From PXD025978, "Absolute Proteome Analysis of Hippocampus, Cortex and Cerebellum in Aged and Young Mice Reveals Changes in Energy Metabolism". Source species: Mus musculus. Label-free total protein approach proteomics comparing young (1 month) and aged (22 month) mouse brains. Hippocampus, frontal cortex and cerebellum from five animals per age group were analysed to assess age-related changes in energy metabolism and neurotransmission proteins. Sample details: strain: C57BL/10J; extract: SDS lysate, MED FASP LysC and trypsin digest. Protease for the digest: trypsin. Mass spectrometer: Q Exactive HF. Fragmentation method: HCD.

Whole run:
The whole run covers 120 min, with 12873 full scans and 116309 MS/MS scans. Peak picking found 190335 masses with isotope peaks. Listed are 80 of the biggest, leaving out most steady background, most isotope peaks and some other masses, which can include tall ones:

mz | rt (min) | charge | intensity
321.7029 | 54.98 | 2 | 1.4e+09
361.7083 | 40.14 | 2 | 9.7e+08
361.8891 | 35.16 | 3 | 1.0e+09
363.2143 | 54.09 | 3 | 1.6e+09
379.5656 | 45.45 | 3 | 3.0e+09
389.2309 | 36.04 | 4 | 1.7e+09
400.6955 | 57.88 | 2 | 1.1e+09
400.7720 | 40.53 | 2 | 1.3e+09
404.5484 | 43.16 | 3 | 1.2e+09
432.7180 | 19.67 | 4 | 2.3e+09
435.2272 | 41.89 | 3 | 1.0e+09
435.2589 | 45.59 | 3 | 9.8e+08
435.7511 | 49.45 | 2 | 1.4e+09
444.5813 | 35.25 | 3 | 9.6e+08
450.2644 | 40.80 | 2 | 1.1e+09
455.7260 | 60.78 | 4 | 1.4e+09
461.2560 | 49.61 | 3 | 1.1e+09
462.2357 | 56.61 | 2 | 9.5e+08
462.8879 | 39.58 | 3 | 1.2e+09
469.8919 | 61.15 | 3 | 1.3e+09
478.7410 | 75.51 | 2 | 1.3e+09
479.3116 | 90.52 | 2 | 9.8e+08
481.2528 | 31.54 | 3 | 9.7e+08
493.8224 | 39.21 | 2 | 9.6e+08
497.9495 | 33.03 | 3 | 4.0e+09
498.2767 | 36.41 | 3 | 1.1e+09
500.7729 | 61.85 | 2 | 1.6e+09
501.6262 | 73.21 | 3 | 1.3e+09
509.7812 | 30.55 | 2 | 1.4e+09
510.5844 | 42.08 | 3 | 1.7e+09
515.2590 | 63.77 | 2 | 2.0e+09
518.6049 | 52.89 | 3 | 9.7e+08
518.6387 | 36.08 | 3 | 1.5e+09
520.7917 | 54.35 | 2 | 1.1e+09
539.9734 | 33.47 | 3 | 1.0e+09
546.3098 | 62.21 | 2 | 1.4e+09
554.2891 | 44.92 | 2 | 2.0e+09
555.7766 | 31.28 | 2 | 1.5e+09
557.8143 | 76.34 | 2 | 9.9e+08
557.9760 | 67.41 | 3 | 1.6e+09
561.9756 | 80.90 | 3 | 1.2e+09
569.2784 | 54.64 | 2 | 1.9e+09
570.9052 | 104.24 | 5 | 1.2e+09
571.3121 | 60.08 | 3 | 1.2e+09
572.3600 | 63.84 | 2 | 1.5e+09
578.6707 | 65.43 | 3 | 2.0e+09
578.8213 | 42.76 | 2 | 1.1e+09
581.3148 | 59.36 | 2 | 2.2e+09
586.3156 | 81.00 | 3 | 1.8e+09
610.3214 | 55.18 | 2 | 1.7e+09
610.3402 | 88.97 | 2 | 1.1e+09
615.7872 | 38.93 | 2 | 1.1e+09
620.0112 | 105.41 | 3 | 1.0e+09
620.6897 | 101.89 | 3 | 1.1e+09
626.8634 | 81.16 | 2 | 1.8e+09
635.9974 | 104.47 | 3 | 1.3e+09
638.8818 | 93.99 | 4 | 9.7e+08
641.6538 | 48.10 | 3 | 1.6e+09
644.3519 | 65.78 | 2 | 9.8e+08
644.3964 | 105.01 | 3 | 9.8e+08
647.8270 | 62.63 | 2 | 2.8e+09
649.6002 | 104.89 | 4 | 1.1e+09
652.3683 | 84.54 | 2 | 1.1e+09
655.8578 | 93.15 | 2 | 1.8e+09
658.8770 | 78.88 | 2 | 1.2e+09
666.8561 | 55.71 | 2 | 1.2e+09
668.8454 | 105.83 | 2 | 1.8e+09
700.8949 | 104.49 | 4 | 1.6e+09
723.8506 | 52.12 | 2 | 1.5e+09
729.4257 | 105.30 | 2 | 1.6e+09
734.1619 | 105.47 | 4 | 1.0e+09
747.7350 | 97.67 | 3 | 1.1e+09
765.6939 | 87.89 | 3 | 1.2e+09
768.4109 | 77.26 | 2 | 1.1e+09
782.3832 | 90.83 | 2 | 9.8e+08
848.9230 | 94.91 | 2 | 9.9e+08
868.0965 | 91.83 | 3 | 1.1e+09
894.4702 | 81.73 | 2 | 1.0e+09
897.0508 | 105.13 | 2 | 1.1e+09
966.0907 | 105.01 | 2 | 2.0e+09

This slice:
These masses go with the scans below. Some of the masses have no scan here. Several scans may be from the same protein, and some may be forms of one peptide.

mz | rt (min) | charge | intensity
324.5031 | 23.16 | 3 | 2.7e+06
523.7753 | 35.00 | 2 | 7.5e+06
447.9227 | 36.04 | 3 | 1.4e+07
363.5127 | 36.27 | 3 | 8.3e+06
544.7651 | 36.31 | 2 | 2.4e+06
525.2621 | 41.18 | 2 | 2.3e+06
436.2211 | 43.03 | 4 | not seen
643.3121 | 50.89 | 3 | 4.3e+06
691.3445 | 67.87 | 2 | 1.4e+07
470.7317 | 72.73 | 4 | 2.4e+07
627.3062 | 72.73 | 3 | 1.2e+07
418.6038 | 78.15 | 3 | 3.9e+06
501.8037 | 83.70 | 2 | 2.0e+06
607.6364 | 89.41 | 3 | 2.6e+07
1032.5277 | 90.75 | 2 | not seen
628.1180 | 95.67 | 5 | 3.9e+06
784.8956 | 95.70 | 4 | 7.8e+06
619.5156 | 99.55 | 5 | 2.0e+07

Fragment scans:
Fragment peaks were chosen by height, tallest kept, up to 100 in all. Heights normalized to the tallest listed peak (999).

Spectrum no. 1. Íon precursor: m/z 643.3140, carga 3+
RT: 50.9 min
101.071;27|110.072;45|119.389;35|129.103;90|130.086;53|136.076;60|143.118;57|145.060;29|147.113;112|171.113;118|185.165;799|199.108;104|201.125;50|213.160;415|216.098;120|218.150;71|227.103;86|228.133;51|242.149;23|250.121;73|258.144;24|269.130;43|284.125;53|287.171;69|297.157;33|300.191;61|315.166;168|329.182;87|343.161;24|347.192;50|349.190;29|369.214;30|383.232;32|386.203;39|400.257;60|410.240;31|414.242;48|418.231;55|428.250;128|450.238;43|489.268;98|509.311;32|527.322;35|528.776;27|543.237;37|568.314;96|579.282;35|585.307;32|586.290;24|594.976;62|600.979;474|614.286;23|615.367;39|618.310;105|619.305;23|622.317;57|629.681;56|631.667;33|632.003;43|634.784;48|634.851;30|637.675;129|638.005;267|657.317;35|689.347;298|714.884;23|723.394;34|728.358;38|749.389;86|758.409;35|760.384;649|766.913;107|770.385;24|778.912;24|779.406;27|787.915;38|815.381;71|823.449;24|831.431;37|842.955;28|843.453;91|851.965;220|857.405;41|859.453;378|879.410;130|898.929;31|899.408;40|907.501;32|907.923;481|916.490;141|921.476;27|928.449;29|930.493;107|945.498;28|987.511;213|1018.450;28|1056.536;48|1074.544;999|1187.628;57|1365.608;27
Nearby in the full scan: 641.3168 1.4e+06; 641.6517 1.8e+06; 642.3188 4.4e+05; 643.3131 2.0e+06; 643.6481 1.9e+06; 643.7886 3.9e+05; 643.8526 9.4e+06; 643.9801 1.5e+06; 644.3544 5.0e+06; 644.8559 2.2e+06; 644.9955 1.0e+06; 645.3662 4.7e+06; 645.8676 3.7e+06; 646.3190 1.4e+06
Assignment: IGGASSRGENSYGLETVCK [99%]
Protein: Phosphatidylinositol-3,5-bisphosphate 3-phosphatase MTMR2 (Mtmr2, Q9Z2D1)
Labelled peaks: y1-H2O (129.103), y1-NH3 (130.086), imm. Y (136.076), a2 (143.118), y1 (147.113), b2 (171.113), b3 (228.133), y2 (250.121), b7(2+) (315.166), y3 (349.190), b5 (386.203), y4 (450.238), y5 (579.282), y13(2+) (728.358), y7 (749.389), y15(2+) (815.381), y17(2+) (879.410), y18-NH3(2+) (899.408), y18(2+) (907.923)
Apparently also in the isolation window: VLSGAVAAEAAEAK (2+, m/z 643.85): b2 (213.160), y2 (218.150), b3 (300.191), y3 (347.192), y4 (418.231), b5 (428.250), y5 (489.268), b6 (527.322), y6 (618.310), y7 (689.347), y8 (760.384), y9 (859.453), y10 (930.493), y11 (987.511), y12 (1074.544), y13 (1187.628)

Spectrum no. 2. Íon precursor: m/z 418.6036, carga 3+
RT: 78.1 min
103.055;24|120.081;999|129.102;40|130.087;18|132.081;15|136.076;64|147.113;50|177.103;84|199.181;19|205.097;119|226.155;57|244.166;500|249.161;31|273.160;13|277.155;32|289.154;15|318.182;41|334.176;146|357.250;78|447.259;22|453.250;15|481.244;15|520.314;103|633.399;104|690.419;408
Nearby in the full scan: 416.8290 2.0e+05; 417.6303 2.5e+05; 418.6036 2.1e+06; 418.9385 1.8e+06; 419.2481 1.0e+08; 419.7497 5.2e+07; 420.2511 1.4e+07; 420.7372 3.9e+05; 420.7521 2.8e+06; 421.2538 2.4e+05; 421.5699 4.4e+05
Assignment: LILAGALRIADK [40%]
Protein: Phosphatidylinositol-3,5-bisphosphate 3-phosphatase MTMR2 (Mtmr2, Q9Z2D1), if the peptide is right
Labelled peaks: y1-H2O (129.102), y1-NH3 (130.087), y1 (147.113), a2 (199.181)

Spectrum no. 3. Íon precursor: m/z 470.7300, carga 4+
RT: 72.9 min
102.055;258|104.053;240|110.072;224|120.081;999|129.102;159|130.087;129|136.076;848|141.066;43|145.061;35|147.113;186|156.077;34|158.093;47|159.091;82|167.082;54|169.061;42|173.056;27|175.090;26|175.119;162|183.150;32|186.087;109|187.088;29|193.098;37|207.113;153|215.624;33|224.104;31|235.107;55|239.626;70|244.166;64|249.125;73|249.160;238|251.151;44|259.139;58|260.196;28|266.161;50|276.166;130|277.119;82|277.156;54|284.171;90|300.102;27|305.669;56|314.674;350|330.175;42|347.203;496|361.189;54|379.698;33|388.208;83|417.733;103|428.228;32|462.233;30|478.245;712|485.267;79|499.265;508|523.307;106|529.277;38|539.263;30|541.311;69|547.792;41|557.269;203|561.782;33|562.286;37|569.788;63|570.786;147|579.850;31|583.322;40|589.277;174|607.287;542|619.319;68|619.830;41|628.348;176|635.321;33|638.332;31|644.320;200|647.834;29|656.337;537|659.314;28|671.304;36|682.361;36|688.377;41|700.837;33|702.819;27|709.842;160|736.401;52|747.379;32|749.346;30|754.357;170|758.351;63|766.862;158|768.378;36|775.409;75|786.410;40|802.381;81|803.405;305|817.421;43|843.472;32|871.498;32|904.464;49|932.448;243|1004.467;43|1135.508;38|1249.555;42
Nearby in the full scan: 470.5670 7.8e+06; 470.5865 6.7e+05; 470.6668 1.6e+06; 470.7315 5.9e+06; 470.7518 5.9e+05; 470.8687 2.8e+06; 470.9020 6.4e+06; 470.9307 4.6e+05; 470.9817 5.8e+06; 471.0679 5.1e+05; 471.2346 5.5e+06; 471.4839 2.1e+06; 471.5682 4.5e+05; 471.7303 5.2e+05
Assignment: LYANMFERLAEEEHK [99%]
Protein: Peptidyl-prolyl cis-trans isomerase FKBP4 (Fkbp4, P30416)
Labelled peaks: imm. E (102.055), imm. M (104.053), imm. H (110.072), imm. F (120.081), y1-H2O (129.102), y1-NH3 (130.087), imm. Y (136.076), y1 (147.113), y3(2+) (207.113), a2 (249.160), y2-H2O (266.161), b2 (277.156), y2 (284.171), b4 (462.233), y9-H2O(2+) (561.782), y9-H2O(2+) M+1 (562.286), b9(2+) (569.788), y9(2+) (570.786), y10-H2O(2+) (635.321), y10(2+) (644.320), y5 (671.304), y11-H2O(2+) (700.837), y11(2+) (709.842), y12-NH3(2+) (758.351), y12(2+) (766.862), y13(2+) (802.381)
Apparently also in the isolation window: DGVREVFEMATR (3+, m/z 470.57): b2 (173.056), y1 (175.119), y2 (276.166), y3 (347.203), b4 (428.228), y4 (478.245), b5 (557.269), y5 (607.287), b6 (656.337), y6 (754.357), b7 (803.405), b8 (932.448)

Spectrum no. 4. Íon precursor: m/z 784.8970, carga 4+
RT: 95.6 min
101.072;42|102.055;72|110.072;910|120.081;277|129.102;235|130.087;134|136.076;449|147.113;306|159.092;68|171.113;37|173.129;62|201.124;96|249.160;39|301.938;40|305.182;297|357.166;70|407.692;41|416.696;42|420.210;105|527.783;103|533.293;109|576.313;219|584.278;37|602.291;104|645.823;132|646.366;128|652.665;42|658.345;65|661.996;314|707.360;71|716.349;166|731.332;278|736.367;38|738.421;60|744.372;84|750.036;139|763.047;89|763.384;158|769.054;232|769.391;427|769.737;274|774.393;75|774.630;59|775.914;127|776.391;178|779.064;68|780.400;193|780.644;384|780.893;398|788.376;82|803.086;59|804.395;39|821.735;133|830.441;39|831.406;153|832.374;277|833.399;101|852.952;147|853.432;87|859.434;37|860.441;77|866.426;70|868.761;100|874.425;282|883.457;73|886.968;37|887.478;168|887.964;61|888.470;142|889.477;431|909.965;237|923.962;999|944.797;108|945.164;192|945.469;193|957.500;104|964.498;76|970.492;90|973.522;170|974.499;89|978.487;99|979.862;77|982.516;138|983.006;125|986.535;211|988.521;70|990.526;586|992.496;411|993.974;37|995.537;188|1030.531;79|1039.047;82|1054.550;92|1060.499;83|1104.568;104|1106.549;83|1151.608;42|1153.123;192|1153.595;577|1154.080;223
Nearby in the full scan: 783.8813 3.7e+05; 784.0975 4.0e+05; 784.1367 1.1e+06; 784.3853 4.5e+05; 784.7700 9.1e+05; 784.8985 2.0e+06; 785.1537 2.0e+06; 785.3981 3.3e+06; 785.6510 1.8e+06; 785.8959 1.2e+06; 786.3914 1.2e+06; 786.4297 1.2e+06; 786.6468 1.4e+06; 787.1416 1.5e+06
Assignment: REGTGTETPMIGDRVFVHYTGWLLDGTK [99%]
Protein: Peptidyl-prolyl cis-trans isomerase FKBP4 (Fkbp4, P30416)
Labelled peaks: imm. E (102.055), imm. H (110.072), imm. F (120.081), y1-H2O (129.102), y1-NH3 (130.087), imm. Y (136.076), y1 (147.113), imm. W (159.092), int(IG) (171.113), y3 (305.182), b7-H2O(2+) (357.166), b8-H2O(2+) (407.692), b8(2+) (416.696), y4 (420.210), y5 (533.293), b6-H2O (584.278), b6 (602.291), y11(2+) (645.823), b18(3+) (661.996), b19(3+) (716.349), b7 (731.332), b20(3+) (750.036), precursor-H2O(4+) (780.400), precursor-NH3(4+) (780.644), precursor-NH3(4+) M+1 (780.893), b8 (832.374), b23(3+) (868.761), b16(2+) (874.425), y15-H2O(2+) (887.478), y15-NH3(2+) (887.964), y8 (889.477), b17(2+) (923.962), b25(3+) (944.797), y9 (990.526), b18(2+) (992.496), y18-NH3(2+) (1030.531), y18(2+) (1039.047), y19(2+) (1104.568), y10 (1153.595)

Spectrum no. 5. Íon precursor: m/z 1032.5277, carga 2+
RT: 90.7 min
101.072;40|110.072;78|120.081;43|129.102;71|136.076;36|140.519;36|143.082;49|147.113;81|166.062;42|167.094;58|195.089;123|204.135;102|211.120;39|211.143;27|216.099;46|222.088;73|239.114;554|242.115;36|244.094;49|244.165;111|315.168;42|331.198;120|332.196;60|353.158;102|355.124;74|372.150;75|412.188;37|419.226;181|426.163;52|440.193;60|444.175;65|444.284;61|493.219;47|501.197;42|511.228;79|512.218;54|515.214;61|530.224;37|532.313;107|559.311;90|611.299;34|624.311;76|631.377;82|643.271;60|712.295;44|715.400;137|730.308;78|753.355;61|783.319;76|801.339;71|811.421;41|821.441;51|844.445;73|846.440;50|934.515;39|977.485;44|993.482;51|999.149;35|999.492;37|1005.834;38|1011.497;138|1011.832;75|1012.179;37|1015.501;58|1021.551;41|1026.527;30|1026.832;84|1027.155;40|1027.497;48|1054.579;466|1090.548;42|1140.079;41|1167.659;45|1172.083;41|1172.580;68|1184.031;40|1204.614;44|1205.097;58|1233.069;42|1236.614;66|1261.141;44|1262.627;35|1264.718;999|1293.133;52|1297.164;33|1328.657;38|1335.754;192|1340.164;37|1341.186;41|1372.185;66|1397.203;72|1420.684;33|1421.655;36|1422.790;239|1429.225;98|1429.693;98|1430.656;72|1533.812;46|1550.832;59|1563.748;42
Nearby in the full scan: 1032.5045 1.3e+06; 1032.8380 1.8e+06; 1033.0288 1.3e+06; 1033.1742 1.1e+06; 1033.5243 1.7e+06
Assignment: AAENGAQSAPLPLEGVDISPK [90%]
Protein: Peptidyl-prolyl cis-trans isomerase FKBP4 (Fkbp4, P30416)
Labelled peaks: imm. Q (101.072), y1-H2O (129.102), b2 (143.082), y1 (147.113), y2 (244.165), y3 (331.198), int(AENG) (372.150), b5-NH3 (426.163), y4 (444.284), y5 (559.311), b8-NH3 (712.295), y7 (715.400), b9-NH3 (783.319), y8 (844.445), y10 (1054.579), y11 (1167.659), y12 (1264.718), y13 (1335.754), y14 (1422.790), y15-NH3 (1533.812), y15 (1550.832)
Apparently also in the isolation window: THNSALEYNIFEGM(ox)ECRGSPLVVISQGK (3+, m/z 1032.50): y2 (204.135), b2 (239.114), y3 (332.196), b3 (353.158), y4 (419.226), b5 (511.228), y5 (532.313), b6 (624.311), y6 (631.377), b7 (753.355)

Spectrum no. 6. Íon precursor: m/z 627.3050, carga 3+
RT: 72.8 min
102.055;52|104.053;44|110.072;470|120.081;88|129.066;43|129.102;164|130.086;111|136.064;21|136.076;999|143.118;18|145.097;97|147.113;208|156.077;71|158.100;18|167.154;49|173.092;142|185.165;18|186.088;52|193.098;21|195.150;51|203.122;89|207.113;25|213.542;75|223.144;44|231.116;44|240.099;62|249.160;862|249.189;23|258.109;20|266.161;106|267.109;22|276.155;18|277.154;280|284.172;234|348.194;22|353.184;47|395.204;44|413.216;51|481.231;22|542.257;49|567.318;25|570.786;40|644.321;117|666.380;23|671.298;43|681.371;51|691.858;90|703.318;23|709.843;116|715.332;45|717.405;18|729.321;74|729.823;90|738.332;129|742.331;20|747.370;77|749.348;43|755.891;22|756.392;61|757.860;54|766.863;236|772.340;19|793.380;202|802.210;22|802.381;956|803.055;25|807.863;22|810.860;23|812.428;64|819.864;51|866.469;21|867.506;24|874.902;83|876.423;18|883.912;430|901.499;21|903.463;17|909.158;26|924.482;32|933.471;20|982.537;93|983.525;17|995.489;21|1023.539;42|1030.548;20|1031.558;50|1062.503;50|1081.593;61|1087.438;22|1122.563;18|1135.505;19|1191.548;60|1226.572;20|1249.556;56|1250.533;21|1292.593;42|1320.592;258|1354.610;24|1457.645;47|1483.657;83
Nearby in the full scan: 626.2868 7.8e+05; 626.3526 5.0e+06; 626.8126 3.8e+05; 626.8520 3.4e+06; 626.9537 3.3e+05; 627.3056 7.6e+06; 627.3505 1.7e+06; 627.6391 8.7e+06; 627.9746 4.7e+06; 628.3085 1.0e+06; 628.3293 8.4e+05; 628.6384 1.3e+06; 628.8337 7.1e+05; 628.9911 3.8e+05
The same neutral mass as scan 3, at another charge and at about the same time. The peaks in common include scan 3's y2, y3(2+), y5, y9(2+), y10(2+), y11(2+), y12(2+) and y13(2+).
Assignment: LYANMFERLAEEEHK [99%]
Protein: Peptidyl-prolyl cis-trans isomerase FKBP4 (Fkbp4, P30416)
Labelled peaks: imm. E (102.055), imm. M (104.053), imm. H (110.072), imm. F (120.081), y1-H2O (129.102), y1-NH3 (130.086), imm. Y (136.076), y1 (147.113), int(AN) (186.088), y3(2+) (207.113), a2 (249.160), y2-H2O (266.161), int(EH) (267.109), b2 (277.154), y2 (284.172), b3 (348.194), y3-H2O (395.204), y3 (413.216), y4 (542.257), y9(2+) (570.786), y10(2+) (644.321), y5 (671.298), y11(2+) (709.843), y6 (742.331), y12-H2O(2+) (757.860), y12(2+) (766.863), y13-H2O(2+) (793.380), y13(2+) (802.381), y14-H2O(2+) (874.902), y14(2+) (883.912), y9-H2O (1122.563)

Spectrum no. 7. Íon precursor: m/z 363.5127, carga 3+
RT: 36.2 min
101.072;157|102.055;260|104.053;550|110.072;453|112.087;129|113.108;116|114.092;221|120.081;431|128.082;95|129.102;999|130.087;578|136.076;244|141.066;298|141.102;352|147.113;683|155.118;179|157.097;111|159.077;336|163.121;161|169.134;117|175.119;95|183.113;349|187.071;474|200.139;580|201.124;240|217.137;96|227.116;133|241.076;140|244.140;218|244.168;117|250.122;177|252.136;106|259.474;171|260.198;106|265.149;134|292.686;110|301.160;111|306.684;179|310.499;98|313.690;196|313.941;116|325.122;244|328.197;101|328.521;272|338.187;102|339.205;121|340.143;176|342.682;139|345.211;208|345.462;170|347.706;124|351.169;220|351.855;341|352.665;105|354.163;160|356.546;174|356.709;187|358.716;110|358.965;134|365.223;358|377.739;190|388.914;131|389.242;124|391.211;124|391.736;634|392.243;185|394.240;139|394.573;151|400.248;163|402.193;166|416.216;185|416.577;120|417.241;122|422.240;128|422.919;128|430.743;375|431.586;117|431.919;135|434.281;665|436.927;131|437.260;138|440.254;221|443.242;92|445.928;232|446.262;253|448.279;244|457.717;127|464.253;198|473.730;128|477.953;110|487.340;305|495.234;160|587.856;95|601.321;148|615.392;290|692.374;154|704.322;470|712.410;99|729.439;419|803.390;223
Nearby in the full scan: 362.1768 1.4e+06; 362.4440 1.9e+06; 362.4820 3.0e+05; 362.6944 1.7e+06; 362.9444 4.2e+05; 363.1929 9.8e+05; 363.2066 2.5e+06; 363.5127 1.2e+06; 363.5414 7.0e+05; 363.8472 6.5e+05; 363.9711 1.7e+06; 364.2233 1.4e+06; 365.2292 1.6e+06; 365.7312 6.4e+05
Assignment: VGEVCHITCK [99%]
Protein: Peptidyl-prolyl cis-trans isomerase FKBP4 (Fkbp4, P30416)
Labelled peaks: imm. E (102.055), imm. H (110.072), a2 (129.102), y1-NH3 (130.087), y1 (147.113), b2 (157.097), y2 (250.122), y5(2+) (301.160), int(VCH) (340.143), y3 (351.169), y6(2+) (352.665), y8-H2O(2+) (457.717), y4 (464.253), y9(2+) (495.234), y6 (704.322), y7 (803.390)

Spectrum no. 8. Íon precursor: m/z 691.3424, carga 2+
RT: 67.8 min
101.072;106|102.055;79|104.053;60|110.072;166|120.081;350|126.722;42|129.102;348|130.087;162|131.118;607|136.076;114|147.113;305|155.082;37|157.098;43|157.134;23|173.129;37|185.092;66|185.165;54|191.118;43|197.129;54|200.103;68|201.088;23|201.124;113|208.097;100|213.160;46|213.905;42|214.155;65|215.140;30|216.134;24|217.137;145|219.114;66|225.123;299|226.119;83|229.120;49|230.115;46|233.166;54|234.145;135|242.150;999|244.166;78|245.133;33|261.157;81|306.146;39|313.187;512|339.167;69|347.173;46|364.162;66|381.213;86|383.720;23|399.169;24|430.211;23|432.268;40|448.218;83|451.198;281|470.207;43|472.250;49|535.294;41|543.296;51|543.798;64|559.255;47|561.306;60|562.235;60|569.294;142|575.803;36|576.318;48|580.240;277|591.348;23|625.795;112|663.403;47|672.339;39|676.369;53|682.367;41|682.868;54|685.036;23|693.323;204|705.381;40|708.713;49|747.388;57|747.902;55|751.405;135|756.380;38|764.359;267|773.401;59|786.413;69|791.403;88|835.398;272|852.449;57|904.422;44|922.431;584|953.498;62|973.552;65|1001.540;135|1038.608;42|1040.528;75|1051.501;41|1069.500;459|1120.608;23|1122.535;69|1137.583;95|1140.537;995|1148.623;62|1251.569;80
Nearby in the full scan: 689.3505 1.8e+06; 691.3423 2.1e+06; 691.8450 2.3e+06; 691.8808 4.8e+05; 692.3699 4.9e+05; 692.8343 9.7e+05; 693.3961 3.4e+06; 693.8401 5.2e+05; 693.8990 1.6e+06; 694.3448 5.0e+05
Assignment: LQAFSAAIESCNK [99%]
Protein: Peptidyl-prolyl cis-trans isomerase FKBP4 (Fkbp4, P30416)
Labelled peaks: imm. Q (101.072), imm. E (102.055), imm. F (120.081), y1-H2O (129.102), y1-NH3 (130.087), y1 (147.113), int(AF-CO) (191.118), int(QA) (200.103), a2 (214.155), int(AF) (219.114), b2-NH3 (225.123), int(SAA) (230.115), b2 (242.150), y2 (261.157), int(AFS) (306.146), b3 (313.187), int(QAF) (347.173), y3 (364.162), y4 (451.198), y5-H2O (562.235), y5 (580.240), y12-H2O(2+) (625.795), b7-NH3 (672.339), y6 (693.323), y7 (764.359), y8 (835.398), y9-H2O (904.422), y9 (922.431), y10 (1069.500), y11-H2O (1122.535), y11 (1140.537), y12-NH3 (1251.569)

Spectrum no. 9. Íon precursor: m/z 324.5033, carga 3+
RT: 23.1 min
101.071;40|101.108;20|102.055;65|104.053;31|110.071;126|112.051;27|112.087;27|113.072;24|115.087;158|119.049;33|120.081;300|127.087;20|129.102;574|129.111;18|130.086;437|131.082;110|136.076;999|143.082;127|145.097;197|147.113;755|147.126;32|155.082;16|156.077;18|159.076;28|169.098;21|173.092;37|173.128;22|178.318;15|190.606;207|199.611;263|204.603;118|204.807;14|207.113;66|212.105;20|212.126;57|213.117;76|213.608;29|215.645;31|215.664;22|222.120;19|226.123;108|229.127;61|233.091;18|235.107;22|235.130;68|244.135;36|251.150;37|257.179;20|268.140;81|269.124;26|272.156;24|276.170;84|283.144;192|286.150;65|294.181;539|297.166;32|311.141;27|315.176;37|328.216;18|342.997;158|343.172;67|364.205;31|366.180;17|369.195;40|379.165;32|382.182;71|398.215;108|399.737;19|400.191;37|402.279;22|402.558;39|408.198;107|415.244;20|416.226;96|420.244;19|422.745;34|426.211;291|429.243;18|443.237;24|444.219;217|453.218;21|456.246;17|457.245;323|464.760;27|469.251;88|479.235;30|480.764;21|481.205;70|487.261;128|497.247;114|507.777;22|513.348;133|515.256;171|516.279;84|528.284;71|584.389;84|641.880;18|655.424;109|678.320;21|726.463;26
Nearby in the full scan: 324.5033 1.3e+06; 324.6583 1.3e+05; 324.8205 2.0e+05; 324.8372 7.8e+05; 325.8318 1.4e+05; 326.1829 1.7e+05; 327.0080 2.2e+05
Assignment: ERGTAYFK [99%]
Protein: Peptidyl-prolyl cis-trans isomerase FKBP4 (Fkbp4, P30416)
Labelled peaks: imm. K (101.108), a1 (102.055), imm. R-NH3 (112.087), imm. F (120.081), y1-H2O (129.102), y1-NH3 (130.086), int(GT-CO) (131.082), imm. Y (136.076), int(TA-CO) (145.097), y1 (147.113), int(TA-H2O) (155.082), int(GT) (159.076), int(TA) (173.092), int(AY-CO) (207.113), b4-H2O(2+) (213.608), y3(2+) (229.127), int(AY) (235.107), b2-H2O (268.140), b2-NH3 (269.124), y2-H2O (276.170), int(YF-CO) (283.144), b2 (286.150), y2 (294.181), int(YF) (311.141), a3 (315.176), b3 (343.172), a4 (416.226), b4-H2O (426.211), b4 (444.219), y3 (457.245), a5 (487.261), b5-H2O (497.247), b5 (515.256), y4 (528.284), b6 (678.320)

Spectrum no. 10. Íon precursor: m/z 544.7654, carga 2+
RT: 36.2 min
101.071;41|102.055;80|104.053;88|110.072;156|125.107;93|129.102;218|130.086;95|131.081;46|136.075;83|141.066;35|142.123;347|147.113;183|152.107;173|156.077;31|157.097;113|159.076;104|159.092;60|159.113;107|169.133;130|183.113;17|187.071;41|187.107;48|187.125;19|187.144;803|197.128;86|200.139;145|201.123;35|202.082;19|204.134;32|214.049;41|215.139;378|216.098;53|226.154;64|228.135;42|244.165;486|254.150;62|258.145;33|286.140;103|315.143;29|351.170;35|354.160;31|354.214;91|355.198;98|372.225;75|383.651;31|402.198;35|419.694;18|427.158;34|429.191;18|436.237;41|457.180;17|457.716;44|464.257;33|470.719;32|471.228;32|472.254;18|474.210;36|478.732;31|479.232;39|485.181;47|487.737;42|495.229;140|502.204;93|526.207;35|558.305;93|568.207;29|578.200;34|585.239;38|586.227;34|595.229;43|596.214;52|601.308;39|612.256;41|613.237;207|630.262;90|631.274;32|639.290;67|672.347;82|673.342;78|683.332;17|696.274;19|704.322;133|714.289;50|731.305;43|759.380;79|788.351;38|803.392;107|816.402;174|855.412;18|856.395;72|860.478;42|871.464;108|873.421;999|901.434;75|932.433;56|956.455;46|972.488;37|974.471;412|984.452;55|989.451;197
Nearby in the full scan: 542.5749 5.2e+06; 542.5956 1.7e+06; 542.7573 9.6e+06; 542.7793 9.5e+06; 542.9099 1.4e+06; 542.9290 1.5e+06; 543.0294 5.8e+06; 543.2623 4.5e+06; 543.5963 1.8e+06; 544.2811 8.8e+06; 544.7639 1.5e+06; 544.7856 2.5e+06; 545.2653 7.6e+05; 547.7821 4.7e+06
Same neutral mass as scan 7, at another charge and at about the same time. Recurring here: that scan's b2, y1, y3, y4, y6, y7 and y9(2+).
Assignment: VGEVCHITCK [99%]
Protein: Peptidyl-prolyl cis-trans isomerase FKBP4 (Fkbp4, P30416)
Labelled peaks: imm. E (102.055), imm. H (110.072), a2 (129.102), y1-NH3 (130.086), y1 (147.113), b2 (157.097), a3 (258.145), b3 (286.140), y3 (351.170), y7(2+) (402.198), y8-H2O(2+) (457.716), y4 (464.257), y9(2+) (495.229), y5 (601.308), y6 (704.322), y7 (803.392), y8 (932.433), y9 (989.451)

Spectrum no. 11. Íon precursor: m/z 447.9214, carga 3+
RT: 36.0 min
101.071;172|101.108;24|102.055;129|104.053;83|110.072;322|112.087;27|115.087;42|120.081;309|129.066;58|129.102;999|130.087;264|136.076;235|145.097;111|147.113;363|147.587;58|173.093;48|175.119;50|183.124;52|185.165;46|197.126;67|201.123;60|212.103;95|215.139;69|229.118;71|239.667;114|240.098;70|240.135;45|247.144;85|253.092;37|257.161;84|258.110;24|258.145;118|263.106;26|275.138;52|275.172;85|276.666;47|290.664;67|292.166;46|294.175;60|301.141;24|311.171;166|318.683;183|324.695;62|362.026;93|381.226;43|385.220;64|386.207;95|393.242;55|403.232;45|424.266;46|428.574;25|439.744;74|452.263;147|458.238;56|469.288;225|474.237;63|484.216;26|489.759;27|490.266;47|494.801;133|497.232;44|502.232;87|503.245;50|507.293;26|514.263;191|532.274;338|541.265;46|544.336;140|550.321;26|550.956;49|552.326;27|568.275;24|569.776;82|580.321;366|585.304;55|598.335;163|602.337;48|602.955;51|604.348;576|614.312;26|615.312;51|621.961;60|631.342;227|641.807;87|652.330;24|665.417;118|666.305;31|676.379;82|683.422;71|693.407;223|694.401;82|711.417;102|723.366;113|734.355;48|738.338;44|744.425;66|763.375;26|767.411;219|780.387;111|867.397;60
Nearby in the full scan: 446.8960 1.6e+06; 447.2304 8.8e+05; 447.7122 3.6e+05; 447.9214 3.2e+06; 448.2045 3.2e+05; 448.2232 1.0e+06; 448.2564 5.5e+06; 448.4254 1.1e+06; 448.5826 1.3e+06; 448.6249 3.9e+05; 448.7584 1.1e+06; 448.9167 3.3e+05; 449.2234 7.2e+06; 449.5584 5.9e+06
Assignment: EIRAQLVEQQK [99%]
Protein: SLIT-ROBO Rho GTPase-activating protein 1 (Srgap1, Q91Z69)
Labelled peaks: imm. Q (101.071), imm. K (101.108), a1 (102.055), imm. R-NH3 (112.087), y1-H2O (129.102), y1-NH3 (130.087), y1 (147.113), a2 (215.139), y2-H2O (257.161), y2-NH3 (258.145), y2 (275.172), b5-H2O(2+) (290.664), b3-H2O (381.226), y3-H2O (385.220), y3-NH3 (386.207), y3 (403.232), b4-H2O (452.263), int(IRAQ) (469.288), y4-H2O (514.263), y4 (532.274), y9(2+) (550.321), b5-H2O (580.321), b5 (598.335), y5-NH3 (614.312), y5 (631.342), a6 (683.422), b6-H2O (693.407), b6-NH3 (694.401), b6 (711.417), y6 (744.425)

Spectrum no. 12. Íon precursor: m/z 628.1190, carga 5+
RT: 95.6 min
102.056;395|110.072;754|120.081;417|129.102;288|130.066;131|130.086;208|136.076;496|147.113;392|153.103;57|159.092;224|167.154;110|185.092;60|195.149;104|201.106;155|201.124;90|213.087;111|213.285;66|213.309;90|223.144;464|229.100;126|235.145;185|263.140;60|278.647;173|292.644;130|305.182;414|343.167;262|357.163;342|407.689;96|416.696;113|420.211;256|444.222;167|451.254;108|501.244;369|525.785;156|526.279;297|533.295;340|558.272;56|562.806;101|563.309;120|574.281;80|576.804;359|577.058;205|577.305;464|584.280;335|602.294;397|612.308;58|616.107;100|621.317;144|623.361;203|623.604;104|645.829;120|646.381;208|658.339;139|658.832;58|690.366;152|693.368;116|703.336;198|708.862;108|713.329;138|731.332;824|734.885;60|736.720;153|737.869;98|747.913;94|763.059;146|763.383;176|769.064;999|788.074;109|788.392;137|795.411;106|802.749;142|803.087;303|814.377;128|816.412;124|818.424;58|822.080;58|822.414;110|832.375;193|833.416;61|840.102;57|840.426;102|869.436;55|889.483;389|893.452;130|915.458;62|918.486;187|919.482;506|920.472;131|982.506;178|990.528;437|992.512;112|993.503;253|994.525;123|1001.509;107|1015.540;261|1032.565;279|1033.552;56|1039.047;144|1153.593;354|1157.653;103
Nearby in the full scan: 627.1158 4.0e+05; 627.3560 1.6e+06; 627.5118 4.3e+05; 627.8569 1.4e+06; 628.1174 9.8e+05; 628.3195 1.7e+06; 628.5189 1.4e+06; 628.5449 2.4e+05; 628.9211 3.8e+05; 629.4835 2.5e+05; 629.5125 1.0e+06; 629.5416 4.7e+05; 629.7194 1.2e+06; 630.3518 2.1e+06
The same neutral mass as scan 4, in a different charge state and at about the same time. Shared peaks include that scan's y3, y4, y5, y8, y9, y10, y11(2+) and y18(2+).
Assignment: REGTGTETPMIGDRVFVHYTGWLLDGTK [99%]
Protein: Peptidyl-prolyl cis-trans isomerase FKBP4 (Fkbp4, P30416)
Labelled peaks: imm. E (102.056), imm. H (110.072), imm. F (120.081), y1-H2O (129.102), y1-NH3 (130.086), imm. Y (136.076), y1 (147.113), imm. W (159.092), int(PM-CO) (201.106), int(PM) (229.100), b6-H2O(2+) (292.644), y3 (305.182), b3 (343.167), b7-H2O(2+) (357.163), b8-H2O(2+) (407.689), b8(2+) (416.696), y4 (420.211), b4 (444.222), b5 (501.244), y5 (533.295), y10(2+) (577.305), b6-H2O (584.280), b6 (602.294), y11(2+) (645.829), y6 (646.381), a7 (703.336), b7-H2O (713.329), b7 (731.332), y19(3+) (736.720), y20(3+) (769.064), y21(3+) (802.749), y21(3+) M+1 (803.087), b8-H2O (814.377), y14(2+) (818.424), b8 (832.375), y8 (889.483), b17-NH3(2+) (915.458), y17(2+) (982.506), y9 (990.528), y18(2+) (1039.047), y10 (1153.593)

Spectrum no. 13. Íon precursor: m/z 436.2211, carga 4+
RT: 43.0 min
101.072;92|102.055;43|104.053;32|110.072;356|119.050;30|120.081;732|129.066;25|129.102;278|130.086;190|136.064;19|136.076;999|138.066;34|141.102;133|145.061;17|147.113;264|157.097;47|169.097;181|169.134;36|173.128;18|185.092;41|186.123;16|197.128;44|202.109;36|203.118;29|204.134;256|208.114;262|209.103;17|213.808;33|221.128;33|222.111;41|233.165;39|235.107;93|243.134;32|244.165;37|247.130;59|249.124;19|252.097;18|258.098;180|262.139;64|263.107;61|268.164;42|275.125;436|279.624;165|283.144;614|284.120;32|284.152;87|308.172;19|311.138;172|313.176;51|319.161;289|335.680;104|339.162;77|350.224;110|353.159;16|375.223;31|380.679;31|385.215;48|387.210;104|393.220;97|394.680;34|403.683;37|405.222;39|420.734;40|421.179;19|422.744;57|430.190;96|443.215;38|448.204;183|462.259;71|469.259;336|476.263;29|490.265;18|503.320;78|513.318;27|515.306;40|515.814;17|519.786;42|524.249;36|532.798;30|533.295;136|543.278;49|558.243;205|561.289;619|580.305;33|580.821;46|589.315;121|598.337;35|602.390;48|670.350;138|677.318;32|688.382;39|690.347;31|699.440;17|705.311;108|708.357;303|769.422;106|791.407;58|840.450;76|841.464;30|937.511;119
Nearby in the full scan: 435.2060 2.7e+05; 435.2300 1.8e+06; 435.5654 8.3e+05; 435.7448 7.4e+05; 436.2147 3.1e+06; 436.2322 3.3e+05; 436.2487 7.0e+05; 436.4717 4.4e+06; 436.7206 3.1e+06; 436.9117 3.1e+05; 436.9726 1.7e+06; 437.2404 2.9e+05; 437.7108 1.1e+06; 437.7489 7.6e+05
Assignment: not identified

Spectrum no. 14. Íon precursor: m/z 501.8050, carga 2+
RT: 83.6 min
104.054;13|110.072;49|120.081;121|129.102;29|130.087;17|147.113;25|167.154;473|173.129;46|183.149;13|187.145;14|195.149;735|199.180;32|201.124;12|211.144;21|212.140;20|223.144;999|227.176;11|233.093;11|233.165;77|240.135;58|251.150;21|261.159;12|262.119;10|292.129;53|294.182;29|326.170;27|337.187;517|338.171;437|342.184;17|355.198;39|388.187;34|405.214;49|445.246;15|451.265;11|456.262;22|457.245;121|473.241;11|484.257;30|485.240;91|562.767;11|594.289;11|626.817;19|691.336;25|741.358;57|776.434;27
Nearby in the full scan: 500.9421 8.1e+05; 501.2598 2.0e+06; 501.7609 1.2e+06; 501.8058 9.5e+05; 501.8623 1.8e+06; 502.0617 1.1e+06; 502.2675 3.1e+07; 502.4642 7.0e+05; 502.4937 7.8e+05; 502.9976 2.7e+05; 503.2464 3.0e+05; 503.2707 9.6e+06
Assignment: unassigned

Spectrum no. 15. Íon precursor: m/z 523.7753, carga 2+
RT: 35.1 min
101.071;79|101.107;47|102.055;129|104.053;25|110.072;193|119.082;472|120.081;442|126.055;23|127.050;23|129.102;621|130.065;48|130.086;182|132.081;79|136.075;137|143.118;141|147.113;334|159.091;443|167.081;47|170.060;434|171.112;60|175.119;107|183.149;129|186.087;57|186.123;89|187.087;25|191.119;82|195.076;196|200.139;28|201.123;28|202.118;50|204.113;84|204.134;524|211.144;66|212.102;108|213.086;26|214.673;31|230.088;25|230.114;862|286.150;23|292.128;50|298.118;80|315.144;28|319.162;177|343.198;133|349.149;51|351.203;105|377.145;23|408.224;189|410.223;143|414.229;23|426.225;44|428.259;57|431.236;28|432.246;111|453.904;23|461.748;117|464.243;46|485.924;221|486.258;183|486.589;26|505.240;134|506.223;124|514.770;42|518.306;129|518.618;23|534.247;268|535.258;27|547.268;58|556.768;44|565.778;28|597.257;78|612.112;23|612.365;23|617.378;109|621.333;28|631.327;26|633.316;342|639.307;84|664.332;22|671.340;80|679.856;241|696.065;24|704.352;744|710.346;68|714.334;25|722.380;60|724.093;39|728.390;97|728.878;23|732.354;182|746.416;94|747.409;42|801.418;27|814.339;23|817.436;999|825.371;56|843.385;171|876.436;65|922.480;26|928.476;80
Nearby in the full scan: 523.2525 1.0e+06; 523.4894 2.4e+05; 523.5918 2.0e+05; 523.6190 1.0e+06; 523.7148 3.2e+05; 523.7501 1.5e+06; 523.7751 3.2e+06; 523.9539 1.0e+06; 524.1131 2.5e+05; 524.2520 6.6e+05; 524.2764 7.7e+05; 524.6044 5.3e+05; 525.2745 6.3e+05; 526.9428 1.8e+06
Assignment: TQLAVCQQR [99%]
Protein: Peptidyl-prolyl cis-trans isomerase FKBP4 (Fkbp4, P30416)
Labelled peaks: imm. Q (101.071), y1 (175.119), a2 (202.118), b2-H2O (212.102), b2-NH3 (213.086), b2 (230.114), y2-NH3 (286.150), b3 (343.198), y3 (431.236), precursor-H2O(2+) (514.770), y4 (534.247), y5 (633.316), y6 (704.352), y7 (817.436), y8-NH3 (928.476)

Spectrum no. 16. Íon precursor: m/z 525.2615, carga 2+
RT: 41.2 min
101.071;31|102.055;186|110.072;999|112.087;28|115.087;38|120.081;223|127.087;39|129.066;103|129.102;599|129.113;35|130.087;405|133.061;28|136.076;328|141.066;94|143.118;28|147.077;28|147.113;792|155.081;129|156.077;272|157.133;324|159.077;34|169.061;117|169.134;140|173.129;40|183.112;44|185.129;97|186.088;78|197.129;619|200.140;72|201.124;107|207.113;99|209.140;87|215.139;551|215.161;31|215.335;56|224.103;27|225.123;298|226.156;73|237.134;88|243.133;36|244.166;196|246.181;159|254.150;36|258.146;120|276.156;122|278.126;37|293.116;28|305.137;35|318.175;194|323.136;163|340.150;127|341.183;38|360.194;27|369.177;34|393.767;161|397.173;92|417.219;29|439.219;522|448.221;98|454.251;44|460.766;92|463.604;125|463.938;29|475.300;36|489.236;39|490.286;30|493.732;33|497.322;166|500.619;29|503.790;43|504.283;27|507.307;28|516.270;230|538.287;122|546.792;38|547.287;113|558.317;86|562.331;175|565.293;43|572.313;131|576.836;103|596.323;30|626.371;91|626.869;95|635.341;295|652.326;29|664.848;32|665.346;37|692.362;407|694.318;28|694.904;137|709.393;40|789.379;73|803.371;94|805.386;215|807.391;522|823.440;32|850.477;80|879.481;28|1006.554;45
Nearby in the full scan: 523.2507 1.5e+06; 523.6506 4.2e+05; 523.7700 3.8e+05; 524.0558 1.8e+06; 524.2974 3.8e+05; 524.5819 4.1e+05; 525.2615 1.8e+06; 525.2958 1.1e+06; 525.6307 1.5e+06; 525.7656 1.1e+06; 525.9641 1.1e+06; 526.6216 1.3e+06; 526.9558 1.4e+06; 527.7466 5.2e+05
Assignment: ELDGPVYEK [99%]
Protein: SLIT-ROBO Rho GTPase-activating protein 1 (Srgap1, Q91Z69)
Labelled peaks: a1 (102.055), y1-H2O (129.102), y1-NH3 (130.087), imm. Y (136.076), y1 (147.113), a2 (215.139), b2-H2O (225.123), b2 (243.133), int(GPV) (254.150), y2-H2O (258.146), y2 (276.156), y5(2+) (318.175), b3-H2O (340.150), int(PVY) (360.194), int(DGPV) (369.177), b4-H2O (397.173), y3 (439.219), int(PVYE) (489.236), y4 (538.287), y5 (635.341), y6 (692.362), y7-H2O (789.379), y7 (807.391)

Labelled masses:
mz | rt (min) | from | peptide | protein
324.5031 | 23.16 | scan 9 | ERGTAYFK | Fkbp4
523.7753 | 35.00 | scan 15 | TQLAVCQQR | Fkbp4
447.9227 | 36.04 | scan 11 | EIRAQLVEQQK | Srgap1
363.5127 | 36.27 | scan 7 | VGEVCHITCK | Fkbp4
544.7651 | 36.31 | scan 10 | VGEVCHITCK | Fkbp4
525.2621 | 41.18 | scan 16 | ELDGPVYEK | Srgap1
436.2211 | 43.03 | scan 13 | not assigned | -
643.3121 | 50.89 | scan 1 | IGGASSRGENSYGLETVCK | Mtmr2
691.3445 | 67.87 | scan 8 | LQAFSAAIESCNK | Fkbp4
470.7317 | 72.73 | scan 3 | LYANMFERLAEEEHK | Fkbp4
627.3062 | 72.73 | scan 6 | LYANMFERLAEEEHK | Fkbp4
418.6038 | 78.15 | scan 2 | LILAGALRIADK (only a guess) | Mtmr2, if the peptide is right
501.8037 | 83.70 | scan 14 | not assigned | -
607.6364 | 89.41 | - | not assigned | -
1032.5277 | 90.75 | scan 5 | AAENGAQSAPLPLEGVDISPK | Fkbp4
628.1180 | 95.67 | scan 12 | REGTGTETPMIGDRVFVHYTGWLLDGTK | Fkbp4
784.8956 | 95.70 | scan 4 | REGTGTETPMIGDRVFVHYTGWLLDGTK | Fkbp4
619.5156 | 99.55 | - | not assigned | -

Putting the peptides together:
- Scans 3, 4, 5, 6, 7, 8, 9, 10, 12 and 15: 7 peptides of Peptidyl-prolyl cis-trans isomerase FKBP4 (Fkbp4, P30416). These scans cover residues 8-28, 39-66, 99-108, 275-282, 332-344, 391-399 and 410-424 of its 458 residues.
- Scans 11 and 16: 2 peptides of SLIT-ROBO Rho GTPase-activating protein 1 (Srgap1, Q91Z69). These scans cover residues 23-33 and 676-684 of its 1062 residues.